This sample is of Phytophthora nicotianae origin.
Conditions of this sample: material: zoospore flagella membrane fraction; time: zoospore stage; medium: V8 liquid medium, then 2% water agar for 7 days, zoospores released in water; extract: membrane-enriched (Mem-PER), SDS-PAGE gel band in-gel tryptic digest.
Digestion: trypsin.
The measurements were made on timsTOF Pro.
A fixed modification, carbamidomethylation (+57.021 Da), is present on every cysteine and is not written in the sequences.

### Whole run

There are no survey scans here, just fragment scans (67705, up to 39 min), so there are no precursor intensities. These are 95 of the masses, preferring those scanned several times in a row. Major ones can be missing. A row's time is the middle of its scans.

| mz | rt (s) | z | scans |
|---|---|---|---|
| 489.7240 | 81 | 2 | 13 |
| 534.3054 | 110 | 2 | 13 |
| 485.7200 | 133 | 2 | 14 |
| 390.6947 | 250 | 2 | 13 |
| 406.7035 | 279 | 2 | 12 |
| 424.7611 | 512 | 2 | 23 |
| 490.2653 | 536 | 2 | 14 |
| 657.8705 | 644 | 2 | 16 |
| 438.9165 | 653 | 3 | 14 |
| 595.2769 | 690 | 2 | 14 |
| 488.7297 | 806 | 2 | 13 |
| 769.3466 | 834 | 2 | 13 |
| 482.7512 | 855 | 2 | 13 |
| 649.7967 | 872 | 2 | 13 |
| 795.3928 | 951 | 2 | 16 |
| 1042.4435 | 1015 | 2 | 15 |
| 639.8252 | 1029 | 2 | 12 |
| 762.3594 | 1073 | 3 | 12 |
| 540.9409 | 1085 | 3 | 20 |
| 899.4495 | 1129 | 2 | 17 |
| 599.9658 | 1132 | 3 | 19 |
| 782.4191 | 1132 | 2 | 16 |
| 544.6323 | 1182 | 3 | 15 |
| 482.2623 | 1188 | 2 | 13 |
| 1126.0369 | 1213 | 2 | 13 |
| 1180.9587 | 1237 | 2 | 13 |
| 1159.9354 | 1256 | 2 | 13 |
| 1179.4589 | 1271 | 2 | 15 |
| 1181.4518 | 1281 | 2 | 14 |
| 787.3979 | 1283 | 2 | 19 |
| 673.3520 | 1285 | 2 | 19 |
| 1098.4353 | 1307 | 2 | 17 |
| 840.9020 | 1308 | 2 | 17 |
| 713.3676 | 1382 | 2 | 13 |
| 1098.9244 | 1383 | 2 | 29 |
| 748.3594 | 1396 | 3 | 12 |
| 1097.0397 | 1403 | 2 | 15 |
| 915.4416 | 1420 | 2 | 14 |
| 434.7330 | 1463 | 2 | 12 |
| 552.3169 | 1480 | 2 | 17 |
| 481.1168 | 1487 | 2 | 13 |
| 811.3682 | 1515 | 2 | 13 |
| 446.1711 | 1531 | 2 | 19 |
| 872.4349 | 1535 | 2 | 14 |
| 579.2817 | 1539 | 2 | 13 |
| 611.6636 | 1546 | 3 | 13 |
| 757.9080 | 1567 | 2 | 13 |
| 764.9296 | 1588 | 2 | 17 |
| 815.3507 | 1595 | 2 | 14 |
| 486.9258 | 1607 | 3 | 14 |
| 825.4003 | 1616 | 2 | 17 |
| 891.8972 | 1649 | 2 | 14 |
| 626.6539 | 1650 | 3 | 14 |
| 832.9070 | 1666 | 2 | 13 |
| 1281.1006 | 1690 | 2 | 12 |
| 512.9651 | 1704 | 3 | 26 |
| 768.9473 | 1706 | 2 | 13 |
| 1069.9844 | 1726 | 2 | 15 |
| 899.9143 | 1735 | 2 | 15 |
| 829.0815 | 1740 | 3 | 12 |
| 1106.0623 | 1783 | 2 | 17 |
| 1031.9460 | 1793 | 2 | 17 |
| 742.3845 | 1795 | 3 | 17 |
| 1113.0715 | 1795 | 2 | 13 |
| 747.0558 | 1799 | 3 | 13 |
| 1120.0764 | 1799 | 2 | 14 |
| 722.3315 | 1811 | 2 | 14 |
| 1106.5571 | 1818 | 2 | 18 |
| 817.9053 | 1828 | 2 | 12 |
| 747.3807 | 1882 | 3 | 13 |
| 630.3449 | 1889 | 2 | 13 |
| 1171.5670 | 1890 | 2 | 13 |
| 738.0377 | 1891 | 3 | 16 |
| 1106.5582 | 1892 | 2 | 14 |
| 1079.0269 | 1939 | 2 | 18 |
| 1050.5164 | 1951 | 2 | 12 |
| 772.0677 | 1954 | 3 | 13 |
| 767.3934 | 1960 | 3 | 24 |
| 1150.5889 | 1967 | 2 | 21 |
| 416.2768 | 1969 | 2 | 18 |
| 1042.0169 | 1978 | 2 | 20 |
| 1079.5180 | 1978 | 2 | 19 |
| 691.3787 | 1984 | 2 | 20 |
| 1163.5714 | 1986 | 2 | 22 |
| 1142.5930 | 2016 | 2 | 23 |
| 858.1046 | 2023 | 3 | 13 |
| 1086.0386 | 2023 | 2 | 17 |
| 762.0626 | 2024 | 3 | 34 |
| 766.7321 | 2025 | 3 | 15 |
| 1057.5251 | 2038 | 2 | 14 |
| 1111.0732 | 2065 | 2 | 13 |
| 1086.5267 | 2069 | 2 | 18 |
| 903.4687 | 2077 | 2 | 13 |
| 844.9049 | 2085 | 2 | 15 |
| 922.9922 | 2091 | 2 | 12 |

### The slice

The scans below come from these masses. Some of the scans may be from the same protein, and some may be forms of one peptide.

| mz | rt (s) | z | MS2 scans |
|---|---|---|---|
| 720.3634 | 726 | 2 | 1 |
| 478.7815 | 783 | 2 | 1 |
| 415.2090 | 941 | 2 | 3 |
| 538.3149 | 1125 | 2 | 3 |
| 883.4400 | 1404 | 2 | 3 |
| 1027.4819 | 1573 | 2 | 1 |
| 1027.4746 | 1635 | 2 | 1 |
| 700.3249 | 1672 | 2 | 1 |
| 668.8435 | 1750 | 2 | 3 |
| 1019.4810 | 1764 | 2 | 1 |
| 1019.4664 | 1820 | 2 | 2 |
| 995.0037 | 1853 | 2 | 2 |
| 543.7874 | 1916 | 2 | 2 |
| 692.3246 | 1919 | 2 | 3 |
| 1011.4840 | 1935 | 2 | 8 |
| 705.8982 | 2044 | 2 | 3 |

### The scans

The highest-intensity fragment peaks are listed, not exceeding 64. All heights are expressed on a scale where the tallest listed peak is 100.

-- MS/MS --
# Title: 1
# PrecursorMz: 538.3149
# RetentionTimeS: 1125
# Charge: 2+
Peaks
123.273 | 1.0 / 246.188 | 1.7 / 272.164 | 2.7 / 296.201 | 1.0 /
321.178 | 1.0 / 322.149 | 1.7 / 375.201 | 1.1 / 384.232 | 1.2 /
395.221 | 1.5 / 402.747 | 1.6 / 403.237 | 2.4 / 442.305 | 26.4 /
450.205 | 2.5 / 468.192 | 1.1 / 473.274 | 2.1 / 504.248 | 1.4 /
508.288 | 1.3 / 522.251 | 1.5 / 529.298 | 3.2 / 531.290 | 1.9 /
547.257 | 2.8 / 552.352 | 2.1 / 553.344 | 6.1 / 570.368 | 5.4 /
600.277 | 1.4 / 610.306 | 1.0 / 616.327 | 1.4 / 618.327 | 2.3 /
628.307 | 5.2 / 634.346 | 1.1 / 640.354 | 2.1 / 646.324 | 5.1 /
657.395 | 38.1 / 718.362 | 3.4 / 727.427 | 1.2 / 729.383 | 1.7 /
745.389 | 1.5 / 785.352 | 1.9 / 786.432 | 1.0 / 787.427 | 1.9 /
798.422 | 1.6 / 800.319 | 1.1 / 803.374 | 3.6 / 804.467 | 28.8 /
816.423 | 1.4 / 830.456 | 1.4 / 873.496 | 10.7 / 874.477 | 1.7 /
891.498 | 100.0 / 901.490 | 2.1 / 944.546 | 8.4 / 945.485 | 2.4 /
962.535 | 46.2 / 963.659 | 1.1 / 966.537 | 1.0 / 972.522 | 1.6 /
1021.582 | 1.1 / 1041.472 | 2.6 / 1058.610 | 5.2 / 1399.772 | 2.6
Match: IASFSQPVVK
Reliability: 99%
Protein: Probable enoyl-CoA hydratase, mitochondrial (L914_06592, W2NMN3)
Annotated peaks:
- 272.164: b3
- 296.201: internal PVV
- 442.305: y4
- 553.344: y5-NH3
- 570.368: y5
- 657.395: y6
- 787.427: y7-NH3
- 804.467: y7
- 830.456: b8
- 873.496: y8-H2O
- 874.477: y8-NH3
- 891.498: y8
- 962.535: y9

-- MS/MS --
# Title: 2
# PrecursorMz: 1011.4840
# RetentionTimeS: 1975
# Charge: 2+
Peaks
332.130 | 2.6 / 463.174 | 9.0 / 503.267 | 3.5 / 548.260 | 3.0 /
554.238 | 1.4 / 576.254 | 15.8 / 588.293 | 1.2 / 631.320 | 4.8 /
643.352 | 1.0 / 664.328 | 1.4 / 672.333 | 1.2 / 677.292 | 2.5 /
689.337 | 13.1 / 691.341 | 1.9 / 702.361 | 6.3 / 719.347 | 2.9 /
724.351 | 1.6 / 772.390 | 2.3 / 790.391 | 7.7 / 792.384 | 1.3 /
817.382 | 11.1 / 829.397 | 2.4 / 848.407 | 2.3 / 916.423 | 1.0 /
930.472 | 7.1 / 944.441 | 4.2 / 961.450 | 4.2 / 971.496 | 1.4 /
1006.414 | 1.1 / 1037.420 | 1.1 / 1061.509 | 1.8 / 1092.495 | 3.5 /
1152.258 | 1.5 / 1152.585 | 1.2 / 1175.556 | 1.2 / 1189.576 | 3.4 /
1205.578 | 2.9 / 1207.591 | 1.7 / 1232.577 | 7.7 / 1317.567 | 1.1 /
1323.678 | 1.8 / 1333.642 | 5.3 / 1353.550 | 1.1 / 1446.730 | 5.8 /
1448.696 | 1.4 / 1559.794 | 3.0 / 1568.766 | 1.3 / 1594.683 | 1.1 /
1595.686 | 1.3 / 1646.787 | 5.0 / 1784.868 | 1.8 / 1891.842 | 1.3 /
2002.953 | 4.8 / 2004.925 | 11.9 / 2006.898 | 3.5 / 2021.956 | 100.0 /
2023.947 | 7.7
Match: AMEMILTGNMIDAQQAER
Reliability: 99%
Protein: Probable enoyl-CoA hydratase, mitochondrial (L914_06592, W2NMN3)
Annotated peaks:
- 332.130: b3
- 463.174: b4
- 503.267: y4
- 548.260: a5
- 576.254: b5
- 631.320: y5
- 689.337: b6
- 702.361: y6
- 772.390: b7-H2O
- 790.391: b7
- 817.382: y7
- 829.397: b8-H2O
- 930.472: y8
- 944.441: b9-NH3
- 961.450: b9
- 1061.509: y9
- 1092.495: b10
- 1175.556: y10
- 1205.578: b11
- 1232.577: y11
- 1333.642: y12
- 1446.730: y13
- 1559.794: y14
- 2021.956: prec

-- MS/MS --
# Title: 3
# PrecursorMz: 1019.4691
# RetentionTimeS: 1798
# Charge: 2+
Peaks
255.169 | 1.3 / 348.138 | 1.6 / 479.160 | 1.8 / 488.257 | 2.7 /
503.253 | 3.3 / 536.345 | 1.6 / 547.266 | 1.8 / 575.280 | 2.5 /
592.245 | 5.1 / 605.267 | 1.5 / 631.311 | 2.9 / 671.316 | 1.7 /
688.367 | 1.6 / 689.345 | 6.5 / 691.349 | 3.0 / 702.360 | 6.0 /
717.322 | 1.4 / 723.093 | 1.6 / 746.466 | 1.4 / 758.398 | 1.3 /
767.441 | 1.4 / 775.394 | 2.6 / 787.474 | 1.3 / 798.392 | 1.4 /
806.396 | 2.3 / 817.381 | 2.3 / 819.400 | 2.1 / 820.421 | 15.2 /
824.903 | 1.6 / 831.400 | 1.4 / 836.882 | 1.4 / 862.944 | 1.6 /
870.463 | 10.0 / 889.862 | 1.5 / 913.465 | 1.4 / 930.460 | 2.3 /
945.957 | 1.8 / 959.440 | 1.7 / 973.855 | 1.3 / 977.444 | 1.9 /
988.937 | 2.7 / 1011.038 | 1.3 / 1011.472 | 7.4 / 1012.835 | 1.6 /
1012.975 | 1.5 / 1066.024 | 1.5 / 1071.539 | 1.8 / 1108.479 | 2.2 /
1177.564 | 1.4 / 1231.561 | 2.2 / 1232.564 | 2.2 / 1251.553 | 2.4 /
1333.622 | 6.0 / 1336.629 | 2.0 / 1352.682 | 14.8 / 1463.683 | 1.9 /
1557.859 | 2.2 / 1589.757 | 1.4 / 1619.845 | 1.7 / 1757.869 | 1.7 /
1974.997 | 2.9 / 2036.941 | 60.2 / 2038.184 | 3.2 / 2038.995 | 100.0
Relative to scan 2, this peptide measures about 15.97 Da heavier. The peaks in common include that scan's y5, y6, y7, y8, y11 and y12. Moved by the same mass: scan 2's b10 to 1108.479.
Match: AMEM[+15.9949]ILTGNMIDAQQAER
Reliability: 70%
Alternatives: AM[+15.9949]EMILTGNMIDAQQAER [15%]
Protein: Probable enoyl-CoA hydratase, mitochondrial (L914_06592, W2NMN3)
Annotated peaks, taking the likeliest candidate:
- 479.160: b4
- 503.253: y4
- 592.245: b5
- 631.311: y5
- 702.360: y6
- 817.381: y7
- 930.460: y8
- 959.440: b9-H2O
- 977.444: b9
- 1108.479: b10
- 1232.564: y11
- 1333.622: y12

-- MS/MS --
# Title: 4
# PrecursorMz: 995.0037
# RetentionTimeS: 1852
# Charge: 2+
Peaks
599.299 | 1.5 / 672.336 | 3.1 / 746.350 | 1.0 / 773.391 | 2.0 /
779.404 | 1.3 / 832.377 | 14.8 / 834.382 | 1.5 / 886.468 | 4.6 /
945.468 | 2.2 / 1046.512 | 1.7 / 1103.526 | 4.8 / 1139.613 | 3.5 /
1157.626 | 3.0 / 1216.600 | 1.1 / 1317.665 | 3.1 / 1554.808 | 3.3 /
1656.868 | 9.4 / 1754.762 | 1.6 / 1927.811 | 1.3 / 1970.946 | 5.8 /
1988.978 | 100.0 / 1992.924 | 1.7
Match: FGQPEITLGTIPGCGGTQR
Reliability: 90%
Protein: Probable enoyl-CoA hydratase, mitochondrial (L914_06592, W2NMN3)
Annotated peaks:
- 672.336: b6
- 773.391: b7
- 832.377: y8
- 886.468: b8
- 945.468: y9
- 1046.512: y10
- 1103.526: y11
- 1139.613: b11-H2O
- 1157.626: b11
- 1216.600: y12
- 1317.665: y13
- 1656.868: y16

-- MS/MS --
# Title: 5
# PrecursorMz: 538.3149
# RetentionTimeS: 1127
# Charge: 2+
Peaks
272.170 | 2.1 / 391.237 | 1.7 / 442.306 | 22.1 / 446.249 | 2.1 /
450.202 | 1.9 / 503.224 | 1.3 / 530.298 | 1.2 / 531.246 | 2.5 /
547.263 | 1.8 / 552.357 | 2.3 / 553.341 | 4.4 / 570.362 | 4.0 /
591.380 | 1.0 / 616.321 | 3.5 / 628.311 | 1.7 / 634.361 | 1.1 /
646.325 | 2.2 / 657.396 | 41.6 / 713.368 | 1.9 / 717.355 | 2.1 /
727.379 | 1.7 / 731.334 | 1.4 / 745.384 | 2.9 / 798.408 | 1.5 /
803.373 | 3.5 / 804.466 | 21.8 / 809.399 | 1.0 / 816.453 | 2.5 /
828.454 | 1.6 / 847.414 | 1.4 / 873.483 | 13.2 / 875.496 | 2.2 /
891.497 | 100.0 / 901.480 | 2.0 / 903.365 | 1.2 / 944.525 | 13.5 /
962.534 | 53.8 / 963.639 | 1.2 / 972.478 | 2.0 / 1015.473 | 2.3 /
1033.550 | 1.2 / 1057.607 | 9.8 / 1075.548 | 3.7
Same precursor as scan 1 and at about the same time. Shared peaks include that scan's y4, y5, y6, y7, y8 and y9.
Match: IASFSQPVVK
Reliability: 99%
Protein: Probable enoyl-CoA hydratase, mitochondrial (L914_06592, W2NMN3)
Annotated peaks:
- 442.306: y4
- 446.249: y8++
- 450.202: internal SFSQ
- 553.341: y5-NH3
- 570.362: y5
- 657.396: y6
- 713.368: b7-H2O
- 804.466: y7
- 873.483: y8-H2O
- 891.497: y8
- 944.525: y9-H2O
- 962.534: y9

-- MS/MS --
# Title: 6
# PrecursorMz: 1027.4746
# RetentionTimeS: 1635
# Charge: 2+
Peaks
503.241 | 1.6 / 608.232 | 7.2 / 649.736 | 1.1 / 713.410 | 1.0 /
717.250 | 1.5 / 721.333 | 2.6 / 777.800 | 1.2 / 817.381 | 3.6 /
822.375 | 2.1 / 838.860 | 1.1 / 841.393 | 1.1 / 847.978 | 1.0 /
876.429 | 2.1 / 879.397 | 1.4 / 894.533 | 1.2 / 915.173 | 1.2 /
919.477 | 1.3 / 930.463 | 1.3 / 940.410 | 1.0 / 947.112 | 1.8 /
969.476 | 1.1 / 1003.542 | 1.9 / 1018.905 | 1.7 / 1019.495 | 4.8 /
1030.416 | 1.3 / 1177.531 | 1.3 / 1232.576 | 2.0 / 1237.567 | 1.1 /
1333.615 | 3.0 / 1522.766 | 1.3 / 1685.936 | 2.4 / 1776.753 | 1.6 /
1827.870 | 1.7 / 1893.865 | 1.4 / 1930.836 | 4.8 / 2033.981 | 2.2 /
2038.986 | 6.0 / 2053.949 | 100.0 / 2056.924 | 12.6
Relative to scan 2, this peptide measures about 31.98 Da heavier. Shared peaks include scan 2's y7, y8, y11 and y12. Moved by the same mass: scan 2's b5 to 608.232, b6 to 721.333, b7 to 822.375, b11 to 1237.567.
Match: AM[+15.9949]EM[+15.9949]ILTGNMIDAQQAER
Reliability: 90%
Protein: Probable enoyl-CoA hydratase, mitochondrial (L914_06592, W2NMN3)
Annotated peaks:
- 608.232: b5
- 721.333: b6
- 817.381: y7
- 822.375: b7
- 879.397: b8
- 930.463: y8
- 1232.576: y11
- 1237.567: b11
- 1333.615: y12
- 2053.949: prec

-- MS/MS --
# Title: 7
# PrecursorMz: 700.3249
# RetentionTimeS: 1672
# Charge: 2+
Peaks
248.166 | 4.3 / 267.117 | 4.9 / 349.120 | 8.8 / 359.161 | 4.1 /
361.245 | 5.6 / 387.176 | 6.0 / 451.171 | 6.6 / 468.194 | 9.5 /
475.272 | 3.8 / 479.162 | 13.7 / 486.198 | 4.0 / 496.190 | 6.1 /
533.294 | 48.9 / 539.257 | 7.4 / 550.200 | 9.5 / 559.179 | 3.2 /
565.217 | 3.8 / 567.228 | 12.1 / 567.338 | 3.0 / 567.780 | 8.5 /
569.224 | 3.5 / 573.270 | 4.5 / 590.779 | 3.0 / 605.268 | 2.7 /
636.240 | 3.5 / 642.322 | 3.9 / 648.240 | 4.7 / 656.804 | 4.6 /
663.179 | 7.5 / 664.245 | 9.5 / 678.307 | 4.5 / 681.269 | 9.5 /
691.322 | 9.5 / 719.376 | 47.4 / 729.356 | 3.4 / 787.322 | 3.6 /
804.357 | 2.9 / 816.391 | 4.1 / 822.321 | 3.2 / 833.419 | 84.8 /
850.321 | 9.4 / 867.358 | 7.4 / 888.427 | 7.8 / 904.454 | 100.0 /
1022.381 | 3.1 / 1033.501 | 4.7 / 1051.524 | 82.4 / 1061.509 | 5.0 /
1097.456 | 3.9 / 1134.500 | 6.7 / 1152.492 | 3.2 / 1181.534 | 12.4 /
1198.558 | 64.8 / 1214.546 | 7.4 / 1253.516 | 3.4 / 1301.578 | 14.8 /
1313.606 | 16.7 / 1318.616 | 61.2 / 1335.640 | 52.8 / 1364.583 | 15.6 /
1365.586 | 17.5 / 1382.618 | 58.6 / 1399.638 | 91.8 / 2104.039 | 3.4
Match: SNM[+15.9949]FANWGDITK
Reliability: 99%
Protein: Probable enoyl-CoA hydratase, mitochondrial (L914_06592, W2NMN3)
Annotated peaks:
- 349.120: b3
- 361.245: y3
- 468.194: a4
- 479.162: b4-NH3
- 496.190: b4
- 533.294: y5
- 550.200: b5-NH3
- 567.228: b5
- 590.779: y10-H2O++
- 656.804: y11++
- 664.245: b6-NH3
- 681.269: b6
- 691.322: prec-H2O++
- 719.376: y6
- 816.391: y7-NH3
- 833.419: y7
- 850.321: b7-NH3
- 867.358: b7
- 904.454: y8
- 1022.381: b9-NH3
- 1033.501: y9-H2O
- 1051.524: y9
- 1152.492: b10
- 1181.534: y10-NH3
- 1198.558: y10
- 1253.516: b11
- 1399.638: prec

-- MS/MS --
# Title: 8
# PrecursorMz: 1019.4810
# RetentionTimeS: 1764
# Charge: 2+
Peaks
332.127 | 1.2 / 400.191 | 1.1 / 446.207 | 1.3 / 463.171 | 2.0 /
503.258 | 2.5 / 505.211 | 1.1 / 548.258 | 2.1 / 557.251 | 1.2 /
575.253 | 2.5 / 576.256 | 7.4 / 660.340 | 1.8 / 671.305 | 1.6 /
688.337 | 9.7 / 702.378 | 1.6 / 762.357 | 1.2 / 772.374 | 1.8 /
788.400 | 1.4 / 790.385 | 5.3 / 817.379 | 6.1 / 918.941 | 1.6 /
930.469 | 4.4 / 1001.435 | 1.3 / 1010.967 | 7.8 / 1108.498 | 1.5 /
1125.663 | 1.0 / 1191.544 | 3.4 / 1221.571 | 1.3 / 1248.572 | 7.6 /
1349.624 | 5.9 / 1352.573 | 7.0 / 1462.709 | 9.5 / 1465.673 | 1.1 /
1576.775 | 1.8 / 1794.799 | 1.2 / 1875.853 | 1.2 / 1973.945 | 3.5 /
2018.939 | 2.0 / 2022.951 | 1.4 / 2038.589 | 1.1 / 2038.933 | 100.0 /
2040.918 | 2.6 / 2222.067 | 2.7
Relative to scan 6, this peptide measures about 15.99 Da lighter. Recurring here: that scan's y7 and y8. Shifted by that mass: scan 6's b11 to 1221.571.
Match: AMEMILTGNM[+15.9949]IDAQQAER
Reliability: 99%
Protein: Probable enoyl-CoA hydratase, mitochondrial (L914_06592, W2NMN3)
Annotated peaks:
- 332.127: b3
- 463.171: b4
- 503.258: y4
- 548.258: a5
- 576.256: b5
- 772.374: b7-H2O
- 788.400: y14++
- 790.385: b7
- 817.379: y7
- 930.469: y8
- 1010.967: prec-NH3++
- 1108.498: b10
- 1191.544: y10
- 1221.571: b11
- 1248.572: y11
- 1349.624: y12
- 1462.709: y13

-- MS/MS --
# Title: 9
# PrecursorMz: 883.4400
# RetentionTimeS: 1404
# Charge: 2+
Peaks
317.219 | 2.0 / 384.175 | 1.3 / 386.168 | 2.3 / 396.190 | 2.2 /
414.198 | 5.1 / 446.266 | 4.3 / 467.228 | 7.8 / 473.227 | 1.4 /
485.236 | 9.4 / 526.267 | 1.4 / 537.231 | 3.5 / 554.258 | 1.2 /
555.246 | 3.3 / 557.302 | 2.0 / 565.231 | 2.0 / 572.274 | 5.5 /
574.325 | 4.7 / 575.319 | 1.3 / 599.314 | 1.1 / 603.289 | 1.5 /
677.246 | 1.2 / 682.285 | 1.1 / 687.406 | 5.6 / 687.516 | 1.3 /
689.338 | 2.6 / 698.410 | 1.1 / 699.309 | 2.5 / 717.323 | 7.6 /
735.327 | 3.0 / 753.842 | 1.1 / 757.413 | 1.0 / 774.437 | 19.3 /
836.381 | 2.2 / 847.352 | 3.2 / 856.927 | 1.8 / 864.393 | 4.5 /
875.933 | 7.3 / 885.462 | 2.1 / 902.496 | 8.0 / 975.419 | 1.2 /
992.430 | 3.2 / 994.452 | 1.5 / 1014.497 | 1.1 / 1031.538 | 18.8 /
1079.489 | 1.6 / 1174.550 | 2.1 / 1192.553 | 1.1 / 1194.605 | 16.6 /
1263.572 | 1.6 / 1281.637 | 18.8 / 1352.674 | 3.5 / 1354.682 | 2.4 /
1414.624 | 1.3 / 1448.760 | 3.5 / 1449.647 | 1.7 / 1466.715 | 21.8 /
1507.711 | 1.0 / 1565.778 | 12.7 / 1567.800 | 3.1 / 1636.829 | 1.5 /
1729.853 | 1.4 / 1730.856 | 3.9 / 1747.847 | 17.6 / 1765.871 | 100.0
Match: EAVNASYEQSLQEGIK
Reliability: 99%
Protein: Probable enoyl-CoA hydratase, mitochondrial (L914_06592, W2NMN3)
Annotated peaks:
- 317.219: y3
- 396.190: b4-H2O
- 414.198: b4
- 446.266: y4
- 467.228: b5-H2O
- 485.236: b5
- 554.258: b6-H2O
- 555.246: b6-NH3
- 557.302: y5-NH3
- 572.274: b6
- 574.325: y5
- 687.406: y6
- 717.323: b7-H2O
- 735.327: b7
- 757.413: y7-NH3
- 774.437: y7
- 847.352: b8-NH3
- 885.462: y8-NH3
- 902.496: y8
- 975.419: b9-NH3
- 992.430: b9
- 1031.538: y9
- 1174.550: b11-H2O
- 1192.553: b11
- 1194.605: y10
- 1281.637: y11
- 1352.674: y12
- 1449.647: b13
- 1466.715: y13
- 1565.778: y14
- 1636.829: y15
- 1765.871: prec

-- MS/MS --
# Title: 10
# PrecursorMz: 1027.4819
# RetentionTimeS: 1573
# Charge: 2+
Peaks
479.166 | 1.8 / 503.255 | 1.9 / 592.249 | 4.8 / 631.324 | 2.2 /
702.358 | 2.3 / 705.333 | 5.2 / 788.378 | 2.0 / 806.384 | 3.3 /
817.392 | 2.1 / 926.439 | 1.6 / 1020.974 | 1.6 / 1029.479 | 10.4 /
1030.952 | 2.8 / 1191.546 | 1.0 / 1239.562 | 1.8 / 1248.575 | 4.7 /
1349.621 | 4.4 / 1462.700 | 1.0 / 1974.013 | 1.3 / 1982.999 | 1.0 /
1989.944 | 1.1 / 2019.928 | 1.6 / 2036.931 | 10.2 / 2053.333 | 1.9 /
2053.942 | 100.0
Compared with scan 8, this peptide measures about 16.00 Da heavier. Shared peaks include that scan's y4, y7, y10, y11, y12 and y13. Moved by the same mass: that scan's b4 to 479.166, b5 to 592.249, b7 to 806.384.
Match: AMEM[+15.9949]ILTGNM[+15.9949]IDAQQAER
Reliability: 90%
Alternatives: AM[+15.9949]EMILTGNM[+15.9949]IDAQQAER [10%]
Protein: Probable enoyl-CoA hydratase, mitochondrial (L914_06592, W2NMN3)
Annotated peaks, taking the likeliest candidate:
- 479.166: b4
- 503.255: y4
- 592.249: b5
- 631.324: y5
- 702.358: y6
- 705.333: b6
- 788.378: b7-H2O
- 806.384: b7
- 817.392: y7
- 926.439: y16++
- 1191.546: y10
- 1248.575: y11
- 1349.621: y12
- 1462.700: y13
- 2053.942: prec

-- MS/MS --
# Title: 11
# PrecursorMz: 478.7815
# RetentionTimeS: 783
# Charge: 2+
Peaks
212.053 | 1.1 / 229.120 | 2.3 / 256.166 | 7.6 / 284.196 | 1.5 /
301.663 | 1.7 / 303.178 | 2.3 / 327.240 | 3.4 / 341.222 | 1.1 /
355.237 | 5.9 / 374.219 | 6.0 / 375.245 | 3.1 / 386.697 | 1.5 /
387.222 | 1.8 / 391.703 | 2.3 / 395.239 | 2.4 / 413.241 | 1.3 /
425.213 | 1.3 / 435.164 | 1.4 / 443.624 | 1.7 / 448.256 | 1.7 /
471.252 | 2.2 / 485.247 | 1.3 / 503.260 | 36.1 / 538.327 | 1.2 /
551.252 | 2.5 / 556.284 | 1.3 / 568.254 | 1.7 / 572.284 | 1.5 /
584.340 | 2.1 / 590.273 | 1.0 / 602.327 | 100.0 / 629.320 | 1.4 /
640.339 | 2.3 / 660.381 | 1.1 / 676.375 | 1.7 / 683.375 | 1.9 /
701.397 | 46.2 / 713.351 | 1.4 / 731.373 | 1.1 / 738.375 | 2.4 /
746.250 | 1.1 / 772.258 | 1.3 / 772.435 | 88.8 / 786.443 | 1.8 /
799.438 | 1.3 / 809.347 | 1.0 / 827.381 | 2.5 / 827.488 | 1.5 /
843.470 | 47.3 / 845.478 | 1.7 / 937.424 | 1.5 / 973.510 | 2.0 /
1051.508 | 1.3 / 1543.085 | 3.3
Match: LAAVVEAGAR
Reliability: 99%
Protein: Cytochrome b5 heme-binding domain-containing protein (AM588_10007405, A0A0W8CM30)
Annotated peaks:
- 229.120: internal VE
- 256.166: b3
- 301.663: y6++
- 303.178: y3
- 327.240: a4
- 341.222: internal AAVV
- 355.237: b4
- 374.219: y4
- 485.247: y5-H2O
- 503.260: y5
- 602.327: y6
- 701.397: y7
- 772.435: y8
- 843.470: y9

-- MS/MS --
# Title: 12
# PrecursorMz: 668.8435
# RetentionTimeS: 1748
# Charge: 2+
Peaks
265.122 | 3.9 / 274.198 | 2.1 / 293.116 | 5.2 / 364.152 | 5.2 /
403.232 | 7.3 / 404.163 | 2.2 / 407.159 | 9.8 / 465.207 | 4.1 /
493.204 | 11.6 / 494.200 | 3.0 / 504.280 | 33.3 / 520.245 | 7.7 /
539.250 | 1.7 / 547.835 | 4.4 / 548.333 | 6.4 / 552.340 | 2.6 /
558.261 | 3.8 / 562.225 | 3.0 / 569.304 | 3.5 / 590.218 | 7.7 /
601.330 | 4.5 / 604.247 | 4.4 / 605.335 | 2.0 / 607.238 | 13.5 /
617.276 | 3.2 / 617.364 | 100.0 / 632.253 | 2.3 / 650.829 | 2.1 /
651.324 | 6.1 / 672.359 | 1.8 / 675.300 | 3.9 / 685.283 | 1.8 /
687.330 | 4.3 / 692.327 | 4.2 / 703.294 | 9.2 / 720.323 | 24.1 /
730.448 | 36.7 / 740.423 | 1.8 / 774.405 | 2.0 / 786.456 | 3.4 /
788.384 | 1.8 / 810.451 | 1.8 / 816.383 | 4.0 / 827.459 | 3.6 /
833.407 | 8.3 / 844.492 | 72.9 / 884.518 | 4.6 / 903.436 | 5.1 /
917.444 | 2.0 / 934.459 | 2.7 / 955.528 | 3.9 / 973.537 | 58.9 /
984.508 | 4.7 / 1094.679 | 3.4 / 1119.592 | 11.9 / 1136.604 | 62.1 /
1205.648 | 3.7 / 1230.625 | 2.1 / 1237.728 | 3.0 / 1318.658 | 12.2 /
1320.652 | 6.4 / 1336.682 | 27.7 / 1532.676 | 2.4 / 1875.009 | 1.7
Match: AEYENILTEVR
Reliability: 99%
Protein: Probable enoyl-CoA hydratase, mitochondrial (L914_06592, W2NMN3)
Annotated peaks:
- 265.122: internal EY-CO
- 293.116: internal EY
- 364.152: b3
- 403.232: y3
- 407.159: internal YEN
- 504.280: y4
- 520.245: internal YENI
- 590.218: b5-NH3
- 607.238: b5
- 617.364: y5
- 692.327: a6
- 703.294: b6-NH3
- 720.323: b6
- 730.448: y6
- 816.383: b7-NH3
- 827.459: y7-NH3
- 833.407: b7
- 844.492: y7
- 934.459: b8
- 955.528: y8-H2O
- 973.537: y8
- 1136.604: y9
- 1336.682: prec

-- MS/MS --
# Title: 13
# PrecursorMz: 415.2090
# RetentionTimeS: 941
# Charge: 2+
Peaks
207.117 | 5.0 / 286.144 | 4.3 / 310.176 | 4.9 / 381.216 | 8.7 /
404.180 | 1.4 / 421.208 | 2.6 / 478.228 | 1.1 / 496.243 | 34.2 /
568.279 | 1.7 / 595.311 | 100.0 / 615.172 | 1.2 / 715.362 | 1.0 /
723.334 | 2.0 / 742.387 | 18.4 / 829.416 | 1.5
Match: SFVDAYK
Reliability: 99%
Protein: Probable enoyl-CoA hydratase, mitochondrial (L914_06592, W2NMN3)
Annotated peaks:
- 207.117: a2
- 286.144: internal VDA
- 310.176: y2
- 381.216: y3
- 478.228: y4-H2O
- 496.243: y4
- 595.311: y5
- 742.387: y6
- 829.416: prec

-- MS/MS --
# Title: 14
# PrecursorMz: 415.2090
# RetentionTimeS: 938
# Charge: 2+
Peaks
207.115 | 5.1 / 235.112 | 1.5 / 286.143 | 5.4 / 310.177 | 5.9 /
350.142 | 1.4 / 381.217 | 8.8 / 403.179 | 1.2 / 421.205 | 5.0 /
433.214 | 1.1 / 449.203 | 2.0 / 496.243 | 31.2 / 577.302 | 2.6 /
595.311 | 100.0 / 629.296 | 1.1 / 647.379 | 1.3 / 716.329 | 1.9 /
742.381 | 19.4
The same precursor as scan 13 and at about the same time. Shared peaks include scan 13's y2, y3, y4, y5 and y6.
Match: SFVDAYK
Reliability: 99%
Protein: Probable enoyl-CoA hydratase, mitochondrial (L914_06592, W2NMN3)
Annotated peaks:
- 207.115: a2
- 235.112: b2
- 286.143: internal VDA
- 310.177: y2
- 381.217: y3
- 433.214: internal FVDA
- 449.203: b4
- 496.243: y4
- 577.302: y5-H2O
- 595.311: y5
- 742.381: y6

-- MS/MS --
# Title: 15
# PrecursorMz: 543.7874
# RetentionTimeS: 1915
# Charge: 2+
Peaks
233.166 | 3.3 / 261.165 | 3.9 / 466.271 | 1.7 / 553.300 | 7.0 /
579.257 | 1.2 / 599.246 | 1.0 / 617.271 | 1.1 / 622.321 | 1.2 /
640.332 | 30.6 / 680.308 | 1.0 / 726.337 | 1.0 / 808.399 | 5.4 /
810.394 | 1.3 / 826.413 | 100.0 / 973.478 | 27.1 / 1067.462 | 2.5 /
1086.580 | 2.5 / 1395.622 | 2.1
Match: LFWSSFATK
Reliability: 99%
Protein: Probable enoyl-CoA hydratase, mitochondrial (L914_06592, W2NMN3)
Annotated peaks:
- 233.166: a2
- 466.271: y4
- 553.300: y5
- 622.321: y6-H2O
- 640.332: y6
- 808.399: y7-H2O
- 826.413: y7
- 973.478: y8

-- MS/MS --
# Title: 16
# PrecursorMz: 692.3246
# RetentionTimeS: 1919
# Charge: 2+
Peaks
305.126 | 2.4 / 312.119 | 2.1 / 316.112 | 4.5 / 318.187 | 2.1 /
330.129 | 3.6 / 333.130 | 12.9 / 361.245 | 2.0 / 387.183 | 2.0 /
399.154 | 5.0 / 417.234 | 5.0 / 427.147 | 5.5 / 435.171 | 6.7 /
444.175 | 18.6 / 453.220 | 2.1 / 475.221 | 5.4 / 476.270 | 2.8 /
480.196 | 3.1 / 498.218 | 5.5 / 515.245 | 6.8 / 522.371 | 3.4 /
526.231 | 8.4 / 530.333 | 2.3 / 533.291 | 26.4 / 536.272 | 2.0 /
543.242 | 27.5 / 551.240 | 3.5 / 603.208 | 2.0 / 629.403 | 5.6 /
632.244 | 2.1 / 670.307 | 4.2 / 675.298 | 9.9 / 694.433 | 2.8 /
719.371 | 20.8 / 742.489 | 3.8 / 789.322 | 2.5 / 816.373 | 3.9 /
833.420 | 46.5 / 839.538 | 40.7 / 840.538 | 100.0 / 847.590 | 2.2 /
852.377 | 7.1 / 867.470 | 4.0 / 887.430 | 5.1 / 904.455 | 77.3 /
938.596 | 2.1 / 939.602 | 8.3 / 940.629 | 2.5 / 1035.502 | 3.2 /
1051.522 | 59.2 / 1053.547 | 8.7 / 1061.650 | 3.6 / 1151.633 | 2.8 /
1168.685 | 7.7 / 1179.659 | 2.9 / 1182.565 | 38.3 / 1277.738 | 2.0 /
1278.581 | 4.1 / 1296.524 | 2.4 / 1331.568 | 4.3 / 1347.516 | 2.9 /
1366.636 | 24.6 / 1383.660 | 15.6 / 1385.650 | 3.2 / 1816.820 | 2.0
Relative to scan 7, the neutral mass is about 16.00 Da lighter. Recurring here: scan 7's y3, y5, y6, y7, y8 and y9. Shifted by that mass: that scan's b4 to 480.196, y10 to 1182.565.
Match: SNMFANWGDITK
Reliability: 99%
Protein: Probable enoyl-CoA hydratase, mitochondrial (L914_06592, W2NMN3)
Annotated peaks:
- 305.126: a3
- 361.245: y3
- 476.270: y4
- 480.196: b4
- 533.291: y5
- 719.371: y6
- 833.420: y7
- 887.430: y8-NH3
- 904.455: y8
- 1051.522: y9
- 1182.565: y10
- 1278.581: y11-H2O
Another precursor seems to contribute: DVDNVPIVLVGNK, charge 2, m/z 691.39; its peaks: b3 330.129, b4 444.175, y5 530.333, b5 543.242, y6 629.403, y8 839.538

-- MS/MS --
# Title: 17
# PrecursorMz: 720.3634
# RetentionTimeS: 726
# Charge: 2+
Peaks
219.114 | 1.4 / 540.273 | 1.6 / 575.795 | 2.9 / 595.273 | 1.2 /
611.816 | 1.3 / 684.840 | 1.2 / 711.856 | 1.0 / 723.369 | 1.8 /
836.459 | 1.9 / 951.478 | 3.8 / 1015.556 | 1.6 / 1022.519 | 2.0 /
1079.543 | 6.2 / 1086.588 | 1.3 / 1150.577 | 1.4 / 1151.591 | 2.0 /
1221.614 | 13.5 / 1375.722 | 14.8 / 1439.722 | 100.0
Match: AFAAGADIKEM[+15.9949]ATK
Reliability: 99%
Protein: Probable enoyl-CoA hydratase, mitochondrial (L914_06592, W2NMN3)
Annotated peaks:
- 219.114: b2
- 540.273: y10++
- 575.795: y11++
- 595.273: y5
- 684.840: y13++
- 711.856: prec-NH3++
- 723.369: y6
- 836.459: y7
- 951.478: y8
- 1022.519: y9
- 1079.543: y10
- 1150.577: y11
- 1221.614: y12
- 1439.722: prec

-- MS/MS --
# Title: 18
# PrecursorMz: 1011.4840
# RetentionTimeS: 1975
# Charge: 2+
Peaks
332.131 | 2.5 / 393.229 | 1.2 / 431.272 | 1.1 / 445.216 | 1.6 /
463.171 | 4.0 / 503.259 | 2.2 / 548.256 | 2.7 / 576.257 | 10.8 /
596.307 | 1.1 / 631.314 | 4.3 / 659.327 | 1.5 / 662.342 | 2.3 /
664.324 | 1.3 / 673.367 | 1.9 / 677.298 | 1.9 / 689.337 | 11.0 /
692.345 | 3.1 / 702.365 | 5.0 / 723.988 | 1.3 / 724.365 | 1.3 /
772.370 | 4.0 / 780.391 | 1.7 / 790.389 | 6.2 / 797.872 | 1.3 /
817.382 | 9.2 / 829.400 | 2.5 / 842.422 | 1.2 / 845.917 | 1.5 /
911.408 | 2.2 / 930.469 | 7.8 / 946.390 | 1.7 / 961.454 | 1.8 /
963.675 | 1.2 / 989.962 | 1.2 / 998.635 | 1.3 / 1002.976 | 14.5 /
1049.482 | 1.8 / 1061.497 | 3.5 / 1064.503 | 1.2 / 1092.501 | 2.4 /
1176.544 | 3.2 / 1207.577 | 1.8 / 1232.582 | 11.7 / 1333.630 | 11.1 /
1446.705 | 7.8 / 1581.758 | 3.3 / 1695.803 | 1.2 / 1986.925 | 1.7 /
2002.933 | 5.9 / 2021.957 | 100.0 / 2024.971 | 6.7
The same precursor as scan 2 and at about the same time. Shared peaks include scan 2's y5, y6, y7, y8, y9, y11, y12 and y13.
Match: AMEMILTGNMIDAQQAER
Reliability: 99%
Protein: Probable enoyl-CoA hydratase, mitochondrial (L914_06592, W2NMN3)
Annotated peaks:
- 332.131: b3
- 463.171: b4
- 503.259: y4
- 548.256: a5
- 576.257: b5
- 631.314: y5
- 689.337: b6
- 702.365: y6
- 772.370: b7-H2O
- 780.391: y14++
- 790.389: b7
- 817.382: y7
- 829.400: b8-H2O
- 845.917: y15++
- 930.469: y8
- 961.454: b9
- 1002.976: prec-NH3++
- 1061.497: y9
- 1064.503: a10
- 1092.501: b10
- 1232.582: y11
- 1333.630: y12
- 1446.705: y13
- 2021.957: prec

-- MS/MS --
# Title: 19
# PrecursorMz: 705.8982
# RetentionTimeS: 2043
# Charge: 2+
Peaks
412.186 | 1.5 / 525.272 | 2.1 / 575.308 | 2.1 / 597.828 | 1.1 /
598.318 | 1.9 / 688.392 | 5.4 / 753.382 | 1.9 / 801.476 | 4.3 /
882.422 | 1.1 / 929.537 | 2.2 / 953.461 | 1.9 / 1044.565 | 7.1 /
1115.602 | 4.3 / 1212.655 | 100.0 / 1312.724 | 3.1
Match: VVPADQLLDEALK
Reliability: 99%
Protein: Probable enoyl-CoA hydratase, mitochondrial (L914_06592, W2NMN3)
Annotated peaks:
- 412.186: internal PADQ
- 525.272: internal PADQL
- 575.308: y5
- 597.828: y11-H2O++
- 598.318: y11-NH3++
- 688.392: y6
- 801.476: y7
- 929.537: y8
- 1044.565: y9
- 1115.602: y10
- 1212.655: y11

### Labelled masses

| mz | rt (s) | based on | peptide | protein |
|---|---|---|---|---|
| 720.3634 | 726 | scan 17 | AFAAGADIKEM[+15.9949]ATK | Probable enoyl-CoA hydratase, mitochondrial (W2NMN3) |
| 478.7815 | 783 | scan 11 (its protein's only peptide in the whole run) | LAAVVEAGAR | Cytochrome b5 heme-binding domain-containing protein (A0A0W8CM30) (rests on one peptide) |
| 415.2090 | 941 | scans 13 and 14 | SFVDAYK | Probable enoyl-CoA hydratase, mitochondrial (W2NMN3) |
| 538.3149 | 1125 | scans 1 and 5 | IASFSQPVVK | Probable enoyl-CoA hydratase, mitochondrial (W2NMN3) |
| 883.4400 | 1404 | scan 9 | EAVNASYEQSLQEGIK | Probable enoyl-CoA hydratase, mitochondrial (W2NMN3) |
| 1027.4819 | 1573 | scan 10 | AMEM[+15.9949]ILTGNM[+15.9949]IDAQQAER (site uncertain) | Probable enoyl-CoA hydratase, mitochondrial (W2NMN3) |
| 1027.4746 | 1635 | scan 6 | AM[+15.9949]EM[+15.9949]ILTGNMIDAQQAER | Probable enoyl-CoA hydratase, mitochondrial (W2NMN3) |
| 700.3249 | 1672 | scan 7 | SNM[+15.9949]FANWGDITK | Probable enoyl-CoA hydratase, mitochondrial (W2NMN3) |
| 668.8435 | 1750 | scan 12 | AEYENILTEVR | Probable enoyl-CoA hydratase, mitochondrial (W2NMN3) |
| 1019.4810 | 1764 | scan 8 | AMEMILTGNM[+15.9949]IDAQQAER | Probable enoyl-CoA hydratase, mitochondrial (W2NMN3) |
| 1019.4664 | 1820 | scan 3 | AMEM[+15.9949]ILTGNMIDAQQAER (site uncertain) | Probable enoyl-CoA hydratase, mitochondrial (W2NMN3) |
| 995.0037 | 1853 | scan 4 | FGQPEITLGTIPGCGGTQR | Probable enoyl-CoA hydratase, mitochondrial (W2NMN3) |
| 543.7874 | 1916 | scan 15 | LFWSSFATK | Probable enoyl-CoA hydratase, mitochondrial (W2NMN3) |
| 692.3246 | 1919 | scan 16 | SNMFANWGDITK | Probable enoyl-CoA hydratase, mitochondrial (W2NMN3) |
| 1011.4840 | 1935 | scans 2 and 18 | AMEMILTGNMIDAQQAER | Probable enoyl-CoA hydratase, mitochondrial (W2NMN3) |
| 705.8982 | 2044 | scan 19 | VVPADQLLDEALK | Probable enoyl-CoA hydratase, mitochondrial (W2NMN3) |

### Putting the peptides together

- Scans 1, 2, 3, 4, 5, 6, 7, 8, 9, 10, 12, 13, 14, 15, 16, 17, 18 and 19: 10 peptides of Probable enoyl-CoA hydratase, mitochondrial (L914_06592, W2NMN3). These scans cover residues 105-115, 164-196, 231-249, 259-276, 283-295, 300-309, 313-328 and 333-341 of its 361 residues.